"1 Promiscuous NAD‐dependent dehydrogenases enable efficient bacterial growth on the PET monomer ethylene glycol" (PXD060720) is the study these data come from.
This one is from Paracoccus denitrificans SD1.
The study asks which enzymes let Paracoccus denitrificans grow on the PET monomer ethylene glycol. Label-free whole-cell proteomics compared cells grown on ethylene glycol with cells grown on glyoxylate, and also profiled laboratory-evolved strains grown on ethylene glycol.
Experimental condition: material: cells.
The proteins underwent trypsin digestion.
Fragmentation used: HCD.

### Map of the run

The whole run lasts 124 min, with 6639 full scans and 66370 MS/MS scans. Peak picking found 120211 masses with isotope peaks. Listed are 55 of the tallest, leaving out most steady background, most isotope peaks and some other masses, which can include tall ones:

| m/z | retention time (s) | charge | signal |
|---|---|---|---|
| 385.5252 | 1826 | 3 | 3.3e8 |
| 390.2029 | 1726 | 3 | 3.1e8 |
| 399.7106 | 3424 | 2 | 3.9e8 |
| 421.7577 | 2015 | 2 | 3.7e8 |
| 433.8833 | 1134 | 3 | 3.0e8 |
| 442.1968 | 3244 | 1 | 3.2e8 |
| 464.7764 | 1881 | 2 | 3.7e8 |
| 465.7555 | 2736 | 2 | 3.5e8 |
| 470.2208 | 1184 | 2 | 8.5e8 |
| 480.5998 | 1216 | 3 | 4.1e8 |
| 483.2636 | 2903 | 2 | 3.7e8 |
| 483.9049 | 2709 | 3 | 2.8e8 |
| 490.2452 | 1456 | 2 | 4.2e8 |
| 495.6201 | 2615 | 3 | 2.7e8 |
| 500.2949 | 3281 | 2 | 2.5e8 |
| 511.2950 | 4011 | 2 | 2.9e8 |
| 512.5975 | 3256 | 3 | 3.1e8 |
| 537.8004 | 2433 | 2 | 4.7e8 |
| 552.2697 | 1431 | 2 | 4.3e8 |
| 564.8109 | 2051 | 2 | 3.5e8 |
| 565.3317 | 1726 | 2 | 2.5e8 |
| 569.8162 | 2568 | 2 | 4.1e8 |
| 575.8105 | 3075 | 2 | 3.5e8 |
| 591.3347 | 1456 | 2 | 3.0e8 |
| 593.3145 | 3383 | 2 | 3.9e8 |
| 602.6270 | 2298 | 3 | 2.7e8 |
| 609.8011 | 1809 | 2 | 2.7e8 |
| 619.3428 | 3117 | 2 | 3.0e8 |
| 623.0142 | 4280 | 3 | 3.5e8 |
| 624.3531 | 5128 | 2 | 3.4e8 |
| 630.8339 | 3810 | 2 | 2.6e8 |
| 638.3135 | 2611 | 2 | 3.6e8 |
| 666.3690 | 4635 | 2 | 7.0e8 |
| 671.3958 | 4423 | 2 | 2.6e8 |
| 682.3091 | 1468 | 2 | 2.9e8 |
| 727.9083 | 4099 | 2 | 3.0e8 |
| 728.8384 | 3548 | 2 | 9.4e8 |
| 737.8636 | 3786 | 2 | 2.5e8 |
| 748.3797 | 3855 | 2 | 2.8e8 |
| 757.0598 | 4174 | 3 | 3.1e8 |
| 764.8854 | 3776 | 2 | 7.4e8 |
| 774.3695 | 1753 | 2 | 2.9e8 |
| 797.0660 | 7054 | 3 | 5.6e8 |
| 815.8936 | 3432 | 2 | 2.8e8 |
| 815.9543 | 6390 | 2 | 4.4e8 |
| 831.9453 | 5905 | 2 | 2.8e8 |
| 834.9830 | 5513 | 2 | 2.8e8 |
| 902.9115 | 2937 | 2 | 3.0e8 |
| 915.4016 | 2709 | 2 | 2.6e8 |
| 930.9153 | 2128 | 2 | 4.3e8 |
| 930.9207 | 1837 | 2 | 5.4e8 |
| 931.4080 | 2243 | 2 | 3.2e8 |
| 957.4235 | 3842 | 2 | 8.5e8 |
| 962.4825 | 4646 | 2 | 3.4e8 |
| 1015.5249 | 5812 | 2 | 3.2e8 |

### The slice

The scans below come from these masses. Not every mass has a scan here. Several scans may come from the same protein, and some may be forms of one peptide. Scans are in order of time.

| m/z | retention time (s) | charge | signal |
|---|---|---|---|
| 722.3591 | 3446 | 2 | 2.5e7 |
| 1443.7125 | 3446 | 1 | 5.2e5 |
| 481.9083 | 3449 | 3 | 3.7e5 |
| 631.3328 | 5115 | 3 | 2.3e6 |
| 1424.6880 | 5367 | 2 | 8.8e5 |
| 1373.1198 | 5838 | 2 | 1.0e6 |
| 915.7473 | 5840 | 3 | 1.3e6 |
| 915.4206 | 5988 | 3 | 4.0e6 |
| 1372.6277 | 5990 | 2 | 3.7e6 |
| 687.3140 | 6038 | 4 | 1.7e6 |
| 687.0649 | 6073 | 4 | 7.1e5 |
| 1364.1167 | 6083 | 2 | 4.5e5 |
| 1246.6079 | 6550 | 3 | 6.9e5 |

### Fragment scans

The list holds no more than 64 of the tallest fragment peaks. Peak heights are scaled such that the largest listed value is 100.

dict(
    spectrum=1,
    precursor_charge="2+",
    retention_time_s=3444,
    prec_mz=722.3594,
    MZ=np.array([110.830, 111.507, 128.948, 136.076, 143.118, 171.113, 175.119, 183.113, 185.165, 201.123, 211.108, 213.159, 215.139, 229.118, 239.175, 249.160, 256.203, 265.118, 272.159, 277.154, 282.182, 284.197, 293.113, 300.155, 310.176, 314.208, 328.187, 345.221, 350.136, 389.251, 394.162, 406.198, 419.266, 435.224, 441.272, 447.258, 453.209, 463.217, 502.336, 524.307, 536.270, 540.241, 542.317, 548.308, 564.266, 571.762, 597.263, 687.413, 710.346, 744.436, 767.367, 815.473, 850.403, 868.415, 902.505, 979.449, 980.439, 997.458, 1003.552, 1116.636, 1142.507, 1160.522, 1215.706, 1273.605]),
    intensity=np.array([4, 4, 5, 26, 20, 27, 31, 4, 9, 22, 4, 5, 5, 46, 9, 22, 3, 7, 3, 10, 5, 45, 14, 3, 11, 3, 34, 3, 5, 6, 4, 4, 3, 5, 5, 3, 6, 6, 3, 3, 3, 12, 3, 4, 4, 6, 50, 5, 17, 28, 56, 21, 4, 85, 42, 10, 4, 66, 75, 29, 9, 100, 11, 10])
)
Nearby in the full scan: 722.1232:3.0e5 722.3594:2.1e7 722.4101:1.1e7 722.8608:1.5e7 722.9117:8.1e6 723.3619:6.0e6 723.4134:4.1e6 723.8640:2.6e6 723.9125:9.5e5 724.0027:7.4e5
Peptide call: GLIYETGLGSYDR
Confidence in the match: very strong, 99%
Protein: Outer membrane porin (Pden_2763, A1B5Q3)
Explained peaks: 1160.522: y(10); 868.415: y(8); 997.458: y(9); 767.367: y(7); 597.263: y(5); 284.197: b(3); 175.119: y(1); 171.113: b(2); 136.076: immonium Y; 249.160: internal IY-CO; 143.118: a(2); 710.346: y(6); 293.113: internal YE; 540.241: y(4); 979.449: y(9)-H2O; 277.154: internal IY; 1273.605: y(11); 1142.507: y(10)-H2O; 265.118: internal YE-CO; 571.762: y(10)-H2O++; 453.209: y(3); 980.439: y(9)-NH3; 406.198: internal IYE; 850.403: y(8)-H2O; 394.162: internal YET; 447.258: b(4); 272.159: internal TGL; 256.203: a(3); 419.266: a(4)

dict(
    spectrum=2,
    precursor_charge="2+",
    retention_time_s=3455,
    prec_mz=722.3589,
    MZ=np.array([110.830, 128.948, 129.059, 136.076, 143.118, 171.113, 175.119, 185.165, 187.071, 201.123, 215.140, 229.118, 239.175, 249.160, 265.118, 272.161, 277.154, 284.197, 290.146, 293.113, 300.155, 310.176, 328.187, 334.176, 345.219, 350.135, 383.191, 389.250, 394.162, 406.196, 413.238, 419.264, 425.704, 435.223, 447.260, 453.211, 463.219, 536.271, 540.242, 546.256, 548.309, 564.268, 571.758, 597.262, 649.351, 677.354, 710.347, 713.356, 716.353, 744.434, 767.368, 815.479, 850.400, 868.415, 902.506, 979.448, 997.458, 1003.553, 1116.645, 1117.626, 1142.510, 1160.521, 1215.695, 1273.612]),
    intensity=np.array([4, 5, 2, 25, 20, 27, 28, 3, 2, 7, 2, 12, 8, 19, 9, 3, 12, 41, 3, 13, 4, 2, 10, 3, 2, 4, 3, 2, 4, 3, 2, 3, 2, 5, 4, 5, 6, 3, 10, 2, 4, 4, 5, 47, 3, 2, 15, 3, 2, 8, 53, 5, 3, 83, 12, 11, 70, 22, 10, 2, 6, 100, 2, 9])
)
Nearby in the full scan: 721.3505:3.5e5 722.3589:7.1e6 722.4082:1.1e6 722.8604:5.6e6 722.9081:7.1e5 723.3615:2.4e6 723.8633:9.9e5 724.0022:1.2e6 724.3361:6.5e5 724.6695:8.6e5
Same precursor as scan 1 and at about the same time. Shared peaks include that scan's y(4), y(5), y(6), y(7), y(8), y(9), y(10) and y(11).
Peptide call: GLIYETGLGSYDR
Confidence in the match: very strong, 99%
Protein: Outer membrane porin (Pden_2763, A1B5Q3)
Explained peaks: 1160.521: y(10); 868.415: y(8); 997.458: y(9); 767.368: y(7); 597.262: y(5); 284.197: b(3); 175.119: y(1); 171.113: b(2); 136.076: immonium Y; 143.118: a(2); 249.160: internal IY-CO; 710.347: y(6); 293.113: internal YE; 277.154: internal IY; 979.448: y(9)-H2O; 540.242: y(4); 265.118: internal YE-CO; 1273.612: y(11); 1142.510: y(10)-H2O; 453.211: y(3); 571.758: y(10)-H2O++; 394.162: internal YET; 447.260: b(4); 419.264: a(4); 406.196: internal IYE; 290.146: y(2); 850.400: y(8)-H2O; 272.161: internal TGL; 713.356: precursor-H2O++; 649.351: a(6); 677.354: b(6); 425.704: y(8)-H2O++

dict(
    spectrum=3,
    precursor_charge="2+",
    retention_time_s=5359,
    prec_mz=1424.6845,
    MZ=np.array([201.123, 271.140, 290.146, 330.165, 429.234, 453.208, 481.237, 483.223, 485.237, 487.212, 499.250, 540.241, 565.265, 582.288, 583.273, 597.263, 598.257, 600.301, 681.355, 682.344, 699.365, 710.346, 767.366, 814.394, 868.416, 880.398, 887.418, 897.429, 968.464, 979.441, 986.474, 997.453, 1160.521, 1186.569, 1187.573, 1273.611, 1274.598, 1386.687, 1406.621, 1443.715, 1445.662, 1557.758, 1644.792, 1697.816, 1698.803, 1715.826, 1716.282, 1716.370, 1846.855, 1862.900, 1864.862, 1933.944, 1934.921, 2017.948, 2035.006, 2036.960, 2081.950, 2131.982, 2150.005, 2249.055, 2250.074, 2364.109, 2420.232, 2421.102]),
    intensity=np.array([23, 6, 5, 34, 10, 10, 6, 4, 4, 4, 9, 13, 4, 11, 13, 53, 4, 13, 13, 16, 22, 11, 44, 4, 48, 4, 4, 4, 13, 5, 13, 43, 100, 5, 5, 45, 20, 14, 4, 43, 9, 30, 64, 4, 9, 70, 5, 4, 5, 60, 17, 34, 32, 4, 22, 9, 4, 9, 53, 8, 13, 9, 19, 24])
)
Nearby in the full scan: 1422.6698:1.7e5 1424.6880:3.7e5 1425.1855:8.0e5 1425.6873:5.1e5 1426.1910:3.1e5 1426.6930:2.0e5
Against scan 1, this peptide measures about 1404.65 Da heavier. The peaks in common include that scan's y(4), y(5), y(6), y(7), y(8), y(9), y(10) and y(11).
Peptide call: TVEVGNVDTAFASNGLIYETGLGSYDR
Confidence in the match: very strong, 99%
Protein: Outer membrane porin (Pden_2763, A1B5Q3)
Explained peaks: 1160.521: y(10); 1715.826: y(16); 1644.792: y(15); 1862.900: y(17); 597.263: y(5); 2150.005: y(20); 868.416: y(8); 1273.611: y(11); 767.366: y(7); 1443.715: y(13); 997.453: y(9); 1933.944: y(18); 330.165: b(3); 1557.758: y(14); 201.123: b(2); 699.365: b(7); 1274.598: b(13)-NH3; 682.344: b(7)-NH3; 1386.687: y(12); 2250.074: y(21) isotope; 540.241: y(4); 583.273: b(6)-NH3; 600.301: b(6); 681.355: b(7)-H2O; 986.474: b(10); 968.464: b(10)-H2O; 582.288: b(6)-H2O; 710.346: y(6); 453.208: y(3); 429.234: b(4); 1445.662: b(15)-NH3; 2131.982: y(20)-H2O; 1698.803: y(16)-NH3; 2249.055: y(21); 271.140: internal VGN; 1187.573: b(12)-H2O isotope; 1186.569: b(12)-H2O; 290.146: y(2); 979.441: y(9)-H2O; 814.394: b(8); 1697.816: y(16)-H2O; 2017.948: y(19)-NH3; 897.429: b(9)-H2O

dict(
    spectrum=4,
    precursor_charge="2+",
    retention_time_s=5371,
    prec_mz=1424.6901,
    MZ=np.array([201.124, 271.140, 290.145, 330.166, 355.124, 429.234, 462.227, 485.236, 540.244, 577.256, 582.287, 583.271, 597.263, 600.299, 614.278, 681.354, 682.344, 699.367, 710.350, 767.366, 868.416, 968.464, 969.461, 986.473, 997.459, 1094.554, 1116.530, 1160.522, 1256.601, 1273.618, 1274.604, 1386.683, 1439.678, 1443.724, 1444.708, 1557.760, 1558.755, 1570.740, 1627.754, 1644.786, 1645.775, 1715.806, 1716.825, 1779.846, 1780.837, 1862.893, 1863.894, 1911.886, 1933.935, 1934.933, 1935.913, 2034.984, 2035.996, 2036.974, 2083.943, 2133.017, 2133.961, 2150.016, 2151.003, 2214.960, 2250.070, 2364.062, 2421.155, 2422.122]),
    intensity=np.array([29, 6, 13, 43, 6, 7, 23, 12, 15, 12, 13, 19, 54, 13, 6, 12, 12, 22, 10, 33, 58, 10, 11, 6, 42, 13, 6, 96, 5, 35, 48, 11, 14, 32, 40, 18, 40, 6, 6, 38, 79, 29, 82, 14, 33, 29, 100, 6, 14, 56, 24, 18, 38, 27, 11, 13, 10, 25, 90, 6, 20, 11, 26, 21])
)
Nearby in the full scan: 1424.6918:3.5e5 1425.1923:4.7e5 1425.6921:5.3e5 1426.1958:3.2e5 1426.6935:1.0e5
Same precursor as scan 3 and at about the same time. Shared peaks include that scan's y(12), y(13), y(14), y(15), y(16), y(17), y(18) and y(20).
Peptide call: TVEVGNVDTAFASNGLIYETGLGSYDR
Confidence in the match: very strong, 99%
Protein: Outer membrane porin (Pden_2763, A1B5Q3)
Explained peaks: 1160.522: y(10); 868.416: y(8); 597.263: y(5); 1274.604: b(13)-NH3; 330.166: b(3); 997.459: y(9); 1558.755: b(16)-NH3; 2035.996: y(19) isotope; 1644.786: y(15); 1273.618: y(11); 767.366: y(7); 1443.724: y(13); 1862.893: y(17); 1715.806: y(16); 201.124: b(2); 2150.016: y(20); 699.367: b(7); 583.271: b(6)-NH3; 2034.984: y(19); 1557.760: y(14); 540.244: y(4); 1933.935: y(18); 600.299: b(6); 290.145: y(2); 582.287: b(6)-H2O; 681.354: b(7)-H2O; 682.344: b(7)-NH3; 1386.683: y(12); 969.461: b(10)-NH3; 968.464: b(10)-H2O; 710.350: y(6); 429.234: b(4); 986.473: b(10); 271.140: internal VGN; 1116.530: b(11)-NH3; 1627.754: y(15)-NH3; 1256.601: y(11)-NH3

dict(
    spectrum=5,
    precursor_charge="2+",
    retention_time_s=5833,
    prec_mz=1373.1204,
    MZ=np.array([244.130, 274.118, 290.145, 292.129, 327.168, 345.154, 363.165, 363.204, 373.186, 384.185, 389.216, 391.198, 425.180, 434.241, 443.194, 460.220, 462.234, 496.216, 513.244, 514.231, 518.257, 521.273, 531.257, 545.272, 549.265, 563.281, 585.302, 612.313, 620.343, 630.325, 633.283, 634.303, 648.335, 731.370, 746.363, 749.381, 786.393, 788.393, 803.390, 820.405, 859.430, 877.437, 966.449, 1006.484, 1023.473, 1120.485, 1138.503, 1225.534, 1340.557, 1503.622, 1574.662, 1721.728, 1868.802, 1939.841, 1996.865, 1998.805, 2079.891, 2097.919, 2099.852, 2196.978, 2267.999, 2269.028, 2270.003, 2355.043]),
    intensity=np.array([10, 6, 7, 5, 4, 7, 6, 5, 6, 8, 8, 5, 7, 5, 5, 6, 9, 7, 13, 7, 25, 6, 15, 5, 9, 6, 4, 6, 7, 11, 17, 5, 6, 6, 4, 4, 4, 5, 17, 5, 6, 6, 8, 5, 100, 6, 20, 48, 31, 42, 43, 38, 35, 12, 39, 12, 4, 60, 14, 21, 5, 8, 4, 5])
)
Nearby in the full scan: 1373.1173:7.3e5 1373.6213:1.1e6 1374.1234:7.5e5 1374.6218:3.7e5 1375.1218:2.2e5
Peptide call: SVGFSAVTGAFFAYDSN(+0.98)GYGIDEVDR
Confidence in the match: very strong, 99%
Protein: Outer membrane porin (Pden_2763, A1B5Q3)
Explained peaks: 1023.473: y(9); 2097.919: y(19); 1225.534: y(11); 1574.662: y(14); 1503.622: y(13); 1996.865: y(18); 1721.728: y(15); 1868.802: y(16); 1340.557: y(12); 518.257: y(4); 2196.978: y(20); 1138.503: y(10); 803.390: y(7); 633.283: y(5); 531.257: b(6)-H2O; 1939.841: y(17); 630.325: b(7)-H2O; 244.130: b(3); 549.265: b(6); 966.449: y(8); 389.216: y(3); 290.145: y(2); 620.343: a(7); 373.186: b(4)-H2O; 1120.485: y(10)-H2O; 460.220: b(5)-H2O; 648.335: b(7); 521.273: a(6); 859.430: b(10)-H2O; 731.370: b(8)-H2O; 274.118: internal GFS-H2O; 363.165: internal GFSA; 877.437: b(10); 2267.999: y(21); 292.129: internal GFS; 788.393: b(9)-H2O; 363.204: a(4); 391.198: b(4); 2355.043: y(22); 749.381: b(8); 2079.891: y(19)-H2O; 746.363: y(6)

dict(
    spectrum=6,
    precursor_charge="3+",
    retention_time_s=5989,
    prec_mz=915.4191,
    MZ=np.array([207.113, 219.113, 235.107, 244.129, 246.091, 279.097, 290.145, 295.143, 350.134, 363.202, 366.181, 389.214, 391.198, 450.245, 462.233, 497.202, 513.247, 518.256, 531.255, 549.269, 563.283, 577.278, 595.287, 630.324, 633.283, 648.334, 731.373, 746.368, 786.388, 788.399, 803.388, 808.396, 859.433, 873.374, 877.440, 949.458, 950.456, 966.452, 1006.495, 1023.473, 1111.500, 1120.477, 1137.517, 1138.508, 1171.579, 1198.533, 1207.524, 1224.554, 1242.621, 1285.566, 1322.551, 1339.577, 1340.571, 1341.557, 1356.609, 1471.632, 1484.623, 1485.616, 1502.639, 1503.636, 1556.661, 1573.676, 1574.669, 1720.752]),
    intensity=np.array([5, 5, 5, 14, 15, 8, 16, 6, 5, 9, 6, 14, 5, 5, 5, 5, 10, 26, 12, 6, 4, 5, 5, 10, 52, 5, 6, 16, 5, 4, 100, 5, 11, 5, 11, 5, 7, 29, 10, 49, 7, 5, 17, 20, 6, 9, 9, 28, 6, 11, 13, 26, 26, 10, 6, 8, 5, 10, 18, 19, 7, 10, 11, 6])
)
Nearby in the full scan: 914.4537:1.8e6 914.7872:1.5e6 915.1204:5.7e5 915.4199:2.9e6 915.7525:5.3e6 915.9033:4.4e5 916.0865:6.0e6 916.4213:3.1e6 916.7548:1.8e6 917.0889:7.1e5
Relative to scan 5, the neutral mass is about 0.99 Da lighter. The peaks in common include that scan's y(2), y(3), y(4), y(5), y(6), y(7), y(8) and y(9). Shifted by that mass: that scan's y(10) to 1137.517, y(11) to 1224.554, y(12) to 1339.577, y(13) to 1502.639, y(14) to 1573.676.
Peptide call: SVGFSAVTGAFFAYDSNGYGIDEVDR
Confidence in the match: very strong, 99%
Protein: Outer membrane porin (Pden_2763, A1B5Q3)
Explained peaks: 803.388: y(7); 633.283: y(5); 1023.473: y(9); 966.452: y(8); 1224.554: y(11); 1340.571: y(12) isotope; 518.256: y(4); 1339.577: y(12); 1503.636: y(13) isotope; 1502.639: y(13); 1137.517: y(10); 746.368: y(6); 290.145: y(2); 244.129: b(3); 389.214: y(3); 1322.551: y(12)-NH3; 531.255: b(6)-H2O; 1574.669: y(14) isotope; 877.440: b(10); 859.433: b(10)-H2O; 1573.676: y(14); 1006.495: b(11)-H2O; 1485.616: y(13)-NH3; 630.324: b(7)-H2O; 1207.524: y(11)-NH3; 363.202: a(4); 279.097: internal YD; 1556.661: y(14)-NH3; 1720.752: y(15); 366.181: internal AFF; 1171.579: b(12); 549.269: b(6); 295.143: internal FF; 731.373: b(8)-H2O; 1242.621: b(13); 219.113: internal AF; 497.202: internal FAYD; 350.134: internal AYD; 648.334: b(7); 235.107: internal FS; 1484.623: y(13)-H2O; 207.113: internal FS-CO; 391.198: b(4); 788.399: b(9)-H2O

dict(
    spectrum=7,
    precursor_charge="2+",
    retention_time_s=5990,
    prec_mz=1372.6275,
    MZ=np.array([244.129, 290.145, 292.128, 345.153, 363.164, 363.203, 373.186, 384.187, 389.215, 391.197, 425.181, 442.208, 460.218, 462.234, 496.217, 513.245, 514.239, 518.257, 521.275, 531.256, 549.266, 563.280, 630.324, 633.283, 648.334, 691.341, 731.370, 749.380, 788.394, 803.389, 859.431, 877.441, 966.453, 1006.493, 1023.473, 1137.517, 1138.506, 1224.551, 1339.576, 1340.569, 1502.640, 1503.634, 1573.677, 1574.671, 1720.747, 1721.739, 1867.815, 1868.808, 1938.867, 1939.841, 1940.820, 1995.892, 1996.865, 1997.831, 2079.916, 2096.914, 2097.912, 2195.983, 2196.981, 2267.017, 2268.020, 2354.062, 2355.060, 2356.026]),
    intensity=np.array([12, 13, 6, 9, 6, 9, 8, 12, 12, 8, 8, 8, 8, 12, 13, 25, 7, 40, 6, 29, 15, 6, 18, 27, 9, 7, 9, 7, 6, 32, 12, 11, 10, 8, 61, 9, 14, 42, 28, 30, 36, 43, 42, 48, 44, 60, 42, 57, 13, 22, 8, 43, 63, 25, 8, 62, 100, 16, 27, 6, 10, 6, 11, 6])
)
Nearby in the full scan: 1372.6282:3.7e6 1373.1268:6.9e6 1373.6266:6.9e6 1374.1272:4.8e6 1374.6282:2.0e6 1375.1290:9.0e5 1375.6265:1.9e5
The same neutral mass as scan 6, at another charge and at about the same time. Recurring here: scan 6's y(8), y(9), y(10), y(11), y(12), y(13), y(14) and y(15).
Peptide call: SVGFSAVTGAFFAYDSNGYGIDEVDR
Confidence in the match: very strong, 99%
Protein: Outer membrane porin (Pden_2763, A1B5Q3)
Explained peaks: 2097.912: y(19) isotope; 2096.914: y(19); 1023.473: y(9); 1721.739: y(15) isotope; 1868.808: y(16) isotope; 1574.671: y(14) isotope; 1720.747: y(15); 1503.634: y(13) isotope; 1573.677: y(14); 1867.815: y(16); 1224.551: y(11); 518.257: y(4); 1502.640: y(13); 803.389: y(7); 1340.569: y(12) isotope; 531.256: b(6)-H2O; 1339.576: y(12); 633.283: y(5); 2196.981: y(20) isotope; 630.324: b(7)-H2O; 2195.983: y(20); 549.266: b(6); 1938.867: y(17); 290.145: y(2); 244.129: b(3); 859.431: b(10)-H2O; 389.215: y(3); 2355.060: y(22) isotope; 877.441: b(10); 966.453: y(8); 2268.020: y(21) isotope; 648.334: b(7); 363.203: a(4); 1137.517: y(10); 731.370: b(8)-H2O; 373.186: b(4)-H2O; 460.218: b(5)-H2O; 391.197: b(4); 1006.493: b(11)-H2O; 749.380: b(8); 2267.017: y(21); 521.275: a(6); 788.394: b(9)-H2O; 363.164: internal GFSA; 2354.062: y(22); 2356.026: b(23); 292.128: internal GFS

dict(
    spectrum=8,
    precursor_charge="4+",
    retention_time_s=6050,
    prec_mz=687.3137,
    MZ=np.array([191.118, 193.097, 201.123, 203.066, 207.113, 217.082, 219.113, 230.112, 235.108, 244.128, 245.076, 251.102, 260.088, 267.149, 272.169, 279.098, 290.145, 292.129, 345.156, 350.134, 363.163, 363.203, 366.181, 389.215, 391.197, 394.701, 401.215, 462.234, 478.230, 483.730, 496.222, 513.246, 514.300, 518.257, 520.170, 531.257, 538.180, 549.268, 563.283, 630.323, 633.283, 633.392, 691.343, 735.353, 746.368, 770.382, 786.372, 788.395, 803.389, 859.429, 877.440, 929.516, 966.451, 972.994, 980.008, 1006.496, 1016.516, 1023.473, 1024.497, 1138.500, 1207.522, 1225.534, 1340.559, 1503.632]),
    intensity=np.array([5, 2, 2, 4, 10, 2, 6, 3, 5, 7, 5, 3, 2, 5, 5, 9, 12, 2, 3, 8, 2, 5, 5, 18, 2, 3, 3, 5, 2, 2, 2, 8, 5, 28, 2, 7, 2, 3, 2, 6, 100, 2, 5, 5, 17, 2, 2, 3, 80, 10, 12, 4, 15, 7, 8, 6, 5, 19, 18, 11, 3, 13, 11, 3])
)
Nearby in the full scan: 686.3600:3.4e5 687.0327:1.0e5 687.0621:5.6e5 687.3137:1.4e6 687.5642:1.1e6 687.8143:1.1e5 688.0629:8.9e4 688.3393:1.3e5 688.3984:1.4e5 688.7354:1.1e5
Peptide call: SVGFSAVTGAFFAYDSN(+0.98)GYGIDEVDR isolated at M+1
Confidence in the match: strong, 90%
Protein: Outer membrane porin (Pden_2763, A1B5Q3)
Explained peaks: 633.283: y(5); 803.389: y(7); 518.257: y(4); 1023.473: y(9); 389.215: y(3); 746.368: y(6); 966.451: y(8); 1225.534: y(11); 290.145: y(2); 877.440: b(10); 1340.559: y(12); 1138.500: y(10); 859.429: b(10)-H2O; 207.113: internal FS-CO; 279.098: internal YD; 350.134: internal AYD; 531.257: b(6)-H2O; 244.128: b(3); 1006.496: b(11)-H2O; 630.323: b(7)-H2O; 219.113: internal AF; 366.181: internal AFF; 363.203: a(4); 191.118: internal AF-CO; 235.108: internal FS; 245.076: internal DE; 203.066: internal DS; 230.112: internal TGA; 1207.522: y(11)-H2O; 549.268: b(6); 1503.632: y(13); 788.395: b(9)-H2O; 251.102: internal YD-CO; 292.129: internal GFS; 391.197: b(4); 217.082: internal DE-CO; 483.730: y(8)++; 201.123: internal VT; 260.088: internal SN(+0.98)G; 478.230: b(5)

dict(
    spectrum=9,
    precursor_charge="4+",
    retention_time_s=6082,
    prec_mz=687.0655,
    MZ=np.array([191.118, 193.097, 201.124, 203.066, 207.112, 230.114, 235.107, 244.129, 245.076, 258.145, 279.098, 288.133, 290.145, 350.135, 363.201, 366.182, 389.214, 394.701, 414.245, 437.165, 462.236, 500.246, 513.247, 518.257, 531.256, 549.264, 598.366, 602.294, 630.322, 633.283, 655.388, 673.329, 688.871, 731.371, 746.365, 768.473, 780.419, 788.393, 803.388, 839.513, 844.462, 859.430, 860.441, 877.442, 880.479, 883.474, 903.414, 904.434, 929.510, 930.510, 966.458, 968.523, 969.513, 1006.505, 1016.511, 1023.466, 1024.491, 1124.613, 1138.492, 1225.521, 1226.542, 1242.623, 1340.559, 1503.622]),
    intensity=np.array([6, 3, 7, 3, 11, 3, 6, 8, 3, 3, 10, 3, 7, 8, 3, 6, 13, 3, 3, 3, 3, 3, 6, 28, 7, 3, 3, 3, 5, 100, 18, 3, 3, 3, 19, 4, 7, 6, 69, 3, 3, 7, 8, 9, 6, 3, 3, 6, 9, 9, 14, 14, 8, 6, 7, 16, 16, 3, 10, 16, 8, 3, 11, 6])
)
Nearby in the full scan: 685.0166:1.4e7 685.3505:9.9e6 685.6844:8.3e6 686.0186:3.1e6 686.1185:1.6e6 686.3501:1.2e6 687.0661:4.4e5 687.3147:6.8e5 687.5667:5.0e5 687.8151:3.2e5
Same neutral mass as scan 5, in a different charge state, but 4 min later. The peaks in common include that scan's y(6), y(7), y(8), y(9), y(10), y(11), y(12) and y(13).
Peptide call: SVGFSAVTGAFFAYDSN(+0.98)GYGIDEVDR
Confidence in the match: very strong, 98%
Protein: Outer membrane porin (Pden_2763, A1B5Q3)
Explained peaks: 633.283: y(5); 803.388: y(7); 518.257: y(4); 746.365: y(6); 1225.521: y(11); 1023.466: y(9); 966.458: y(8); 389.214: y(3); 207.112: internal FS-CO; 1340.559: y(12); 279.098: internal YD; 1138.492: y(10); 877.442: b(10); 244.129: b(3); 350.135: internal AYD; 290.145: y(2); 531.256: b(6)-H2O; 201.124: internal VT; 859.430: b(10)-H2O; 1503.622: y(13); 366.182: internal AFF; 788.393: b(9)-H2O; 1006.505: b(11)-H2O; 235.107: internal FS; 630.322: b(7)-H2O; 203.066: internal DS; 731.371: b(8)-H2O; 549.264: b(6); 230.114: internal TGA; 245.076: internal DE; 500.246: y(4)-H2O; 1242.623: b(13); 258.145: internal SAV; 437.165: internal AYDS

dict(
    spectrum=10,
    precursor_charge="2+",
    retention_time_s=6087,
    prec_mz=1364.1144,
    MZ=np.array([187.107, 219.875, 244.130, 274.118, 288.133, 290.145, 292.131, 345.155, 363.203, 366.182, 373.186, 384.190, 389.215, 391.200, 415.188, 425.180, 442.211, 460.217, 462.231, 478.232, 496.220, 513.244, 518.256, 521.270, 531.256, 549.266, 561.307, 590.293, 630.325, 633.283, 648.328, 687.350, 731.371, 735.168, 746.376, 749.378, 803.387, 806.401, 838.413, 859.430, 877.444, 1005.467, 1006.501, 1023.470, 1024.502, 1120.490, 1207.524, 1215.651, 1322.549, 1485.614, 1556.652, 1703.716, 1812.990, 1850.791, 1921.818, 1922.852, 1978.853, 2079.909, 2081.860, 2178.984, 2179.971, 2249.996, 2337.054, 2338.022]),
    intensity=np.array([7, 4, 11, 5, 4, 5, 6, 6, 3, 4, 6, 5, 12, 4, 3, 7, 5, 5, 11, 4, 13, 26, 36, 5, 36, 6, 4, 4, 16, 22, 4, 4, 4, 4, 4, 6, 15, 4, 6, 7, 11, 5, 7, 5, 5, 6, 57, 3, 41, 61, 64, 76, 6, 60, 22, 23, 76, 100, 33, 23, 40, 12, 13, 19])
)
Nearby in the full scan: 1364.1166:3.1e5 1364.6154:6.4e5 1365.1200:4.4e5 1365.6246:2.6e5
Compared with scan 6, the neutral mass is about 17.02 Da lighter. Recurring here: scan 6's b(10), y(2), y(3), y(4), y(5), y(6), y(7) and y(9). Moved by the same mass: that scan's y(10) to 1120.490, y(11) to 1207.524, y(12) to 1322.549, y(13) to 1485.614, y(14) to 1556.652.
Peptide call: SVGFSAVTGAFFAYDSN(-17.03)GYGIDEVDR
Confidence in the match: moderate, 75%
Competing matches: other (very weak, 25%)
Protein: Outer membrane porin (Pden_2763, A1B5Q3), if the peptide is right
Explained peaks: 2079.909: y(19); 1703.716: y(15); 1978.853: y(18); 1556.652: y(14); 1485.614: y(13); 1850.791: y(16); 1207.524: y(11); 1322.549: y(12); 2179.971: y(20) isotope; 518.256: y(4); 531.256: b(6)-H2O; 2178.984: y(20); 1921.818: y(17); 633.283: y(5); 630.325: b(7)-H2O; 803.387: y(7); 2337.054: y(22); 389.215: y(3); 2249.996: y(21); 244.130: b(3); 877.444: b(10); 859.430: b(10)-H2O; 1006.501: b(11)-H2O; 187.107: b(2); 1120.490: y(10); 373.186: b(4)-H2O; 549.266: b(6); 292.131: internal GFS; 749.378: b(8); 1005.467: y(9)-H2O; 290.145: y(2); 1024.502: b(11); 460.217: b(5)-H2O; 274.118: internal GFS-H2O; 521.270: a(6); 1023.470: y(9); 731.371: b(8)-H2O; 648.328: b(7); 391.200: b(4); 806.401: b(9); 366.182: internal AFF; 746.376: y(6); 478.232: b(5); 363.203: a(4)

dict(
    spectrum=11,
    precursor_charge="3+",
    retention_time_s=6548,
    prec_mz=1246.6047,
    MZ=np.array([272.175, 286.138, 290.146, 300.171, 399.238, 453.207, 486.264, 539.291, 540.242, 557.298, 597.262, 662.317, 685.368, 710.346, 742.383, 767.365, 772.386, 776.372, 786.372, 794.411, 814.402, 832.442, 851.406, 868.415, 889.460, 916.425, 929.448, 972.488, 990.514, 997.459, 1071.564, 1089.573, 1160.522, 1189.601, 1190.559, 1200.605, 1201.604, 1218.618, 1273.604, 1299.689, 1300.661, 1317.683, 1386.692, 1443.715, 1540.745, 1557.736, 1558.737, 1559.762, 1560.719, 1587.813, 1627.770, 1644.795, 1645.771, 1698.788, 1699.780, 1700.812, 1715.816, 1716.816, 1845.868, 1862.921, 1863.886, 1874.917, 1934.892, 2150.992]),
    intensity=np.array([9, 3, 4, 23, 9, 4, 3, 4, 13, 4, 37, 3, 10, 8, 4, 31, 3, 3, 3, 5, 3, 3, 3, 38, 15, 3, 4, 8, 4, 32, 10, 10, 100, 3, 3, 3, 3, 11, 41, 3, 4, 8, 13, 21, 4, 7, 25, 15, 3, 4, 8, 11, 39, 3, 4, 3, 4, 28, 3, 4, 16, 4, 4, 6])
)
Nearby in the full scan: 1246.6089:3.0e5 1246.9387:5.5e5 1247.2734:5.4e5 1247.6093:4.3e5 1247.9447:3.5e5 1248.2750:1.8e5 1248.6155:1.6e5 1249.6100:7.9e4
Compared with scan 4, this peptide measures about 889.43 Da heavier. Recurring here: scan 4's y(6), y(7), y(8), y(9), y(10), y(11), y(12) and y(13).
Peptide call: LWVSAQGFTVEVGNVDTAFASN(+0.98)GLIYETGLGSYDR
Confidence in the match: very strong, 98%
Protein: Outer membrane porin (Pden_2763, A1B5Q3)
Explained peaks: 1160.522: y(10); 1273.604: y(11); 1645.771: y(15); 868.415: y(8); 597.262: y(5); 997.459: y(9); 767.365: y(7); 1716.816: y(16); 1558.737: y(14); 300.171: b(2); 1443.715: y(13); 1863.886: y(17); 889.460: b(8); 1386.692: y(12); 540.242: y(4); 1218.618: b(11); 685.368: b(6); 1071.564: b(10)-H2O; 1089.573: b(10); 272.175: a(2); 399.238: b(3); 1317.683: b(12); 710.346: y(6); 972.488: b(9)-H2O; 1627.770: y(15)-H2O; 2150.992: y(20); 453.207: y(3); 742.383: b(7); 1587.813: b(15); 290.146: y(2); 1934.892: y(18); 1300.661: b(12)-NH3; 539.291: b(5)-H2O; 1874.917: b(18); 990.514: b(9); 1699.780: y(16)-NH3; 1540.745: y(14)-H2O; 486.264: b(4); 1698.788: y(16)-H2O; 1201.604: b(11)-NH3; 1200.605: b(11)-H2O; 1845.868: y(17)-H2O; 286.138: internal EVG; 1299.689: b(12)-H2O

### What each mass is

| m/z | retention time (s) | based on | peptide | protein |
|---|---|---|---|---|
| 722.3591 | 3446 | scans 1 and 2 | GLIYETGLGSYDR | Outer membrane porin (A1B5Q3) |
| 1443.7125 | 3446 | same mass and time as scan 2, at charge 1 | GLIYETGLGSYDR | Outer membrane porin (A1B5Q3) |
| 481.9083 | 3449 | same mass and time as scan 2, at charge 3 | GLIYETGLGSYDR | Outer membrane porin (A1B5Q3) |
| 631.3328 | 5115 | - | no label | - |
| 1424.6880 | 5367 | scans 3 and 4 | TVEVGNVDTAFASNGLIYETGLGSYDR | Outer membrane porin (A1B5Q3) |
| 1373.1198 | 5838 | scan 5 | SVGFSAVTGAFFAYDSN(+0.98)GYGIDEVDR | Outer membrane porin (A1B5Q3) |
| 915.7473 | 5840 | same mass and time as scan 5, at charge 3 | SVGFSAVTGAFFAYDSN(+0.98)GYGIDEVDR | Outer membrane porin (A1B5Q3) |
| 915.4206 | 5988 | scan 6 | SVGFSAVTGAFFAYDSNGYGIDEVDR | Outer membrane porin (A1B5Q3) |
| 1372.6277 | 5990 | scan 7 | SVGFSAVTGAFFAYDSNGYGIDEVDR | Outer membrane porin (A1B5Q3) |
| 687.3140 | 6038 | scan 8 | SVGFSAVTGAFFAYDSN(+0.98)GYGIDEVDR isolated at M+1 | Outer membrane porin (A1B5Q3) |
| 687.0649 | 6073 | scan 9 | SVGFSAVTGAFFAYDSN(+0.98)GYGIDEVDR | Outer membrane porin (A1B5Q3) |
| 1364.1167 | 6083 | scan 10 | SVGFSAVTGAFFAYDSN(-17.03)GYGIDEVDR (uncertain) | Outer membrane porin (A1B5Q3), if the peptide is right |
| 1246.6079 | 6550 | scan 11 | LWVSAQGFTVEVGNVDTAFASN(+0.98)GLIYETGLGSYDR | Outer membrane porin (A1B5Q3) |

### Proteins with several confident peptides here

- Scans 1, 2, 3, 4, 5, 6, 7, 8, 9 and 11: 4 peptides of Outer membrane porin (Pden_2763, A1B5Q3). These scans cover residues 147-207 of its 373 residues. Scan 10 may belong here too.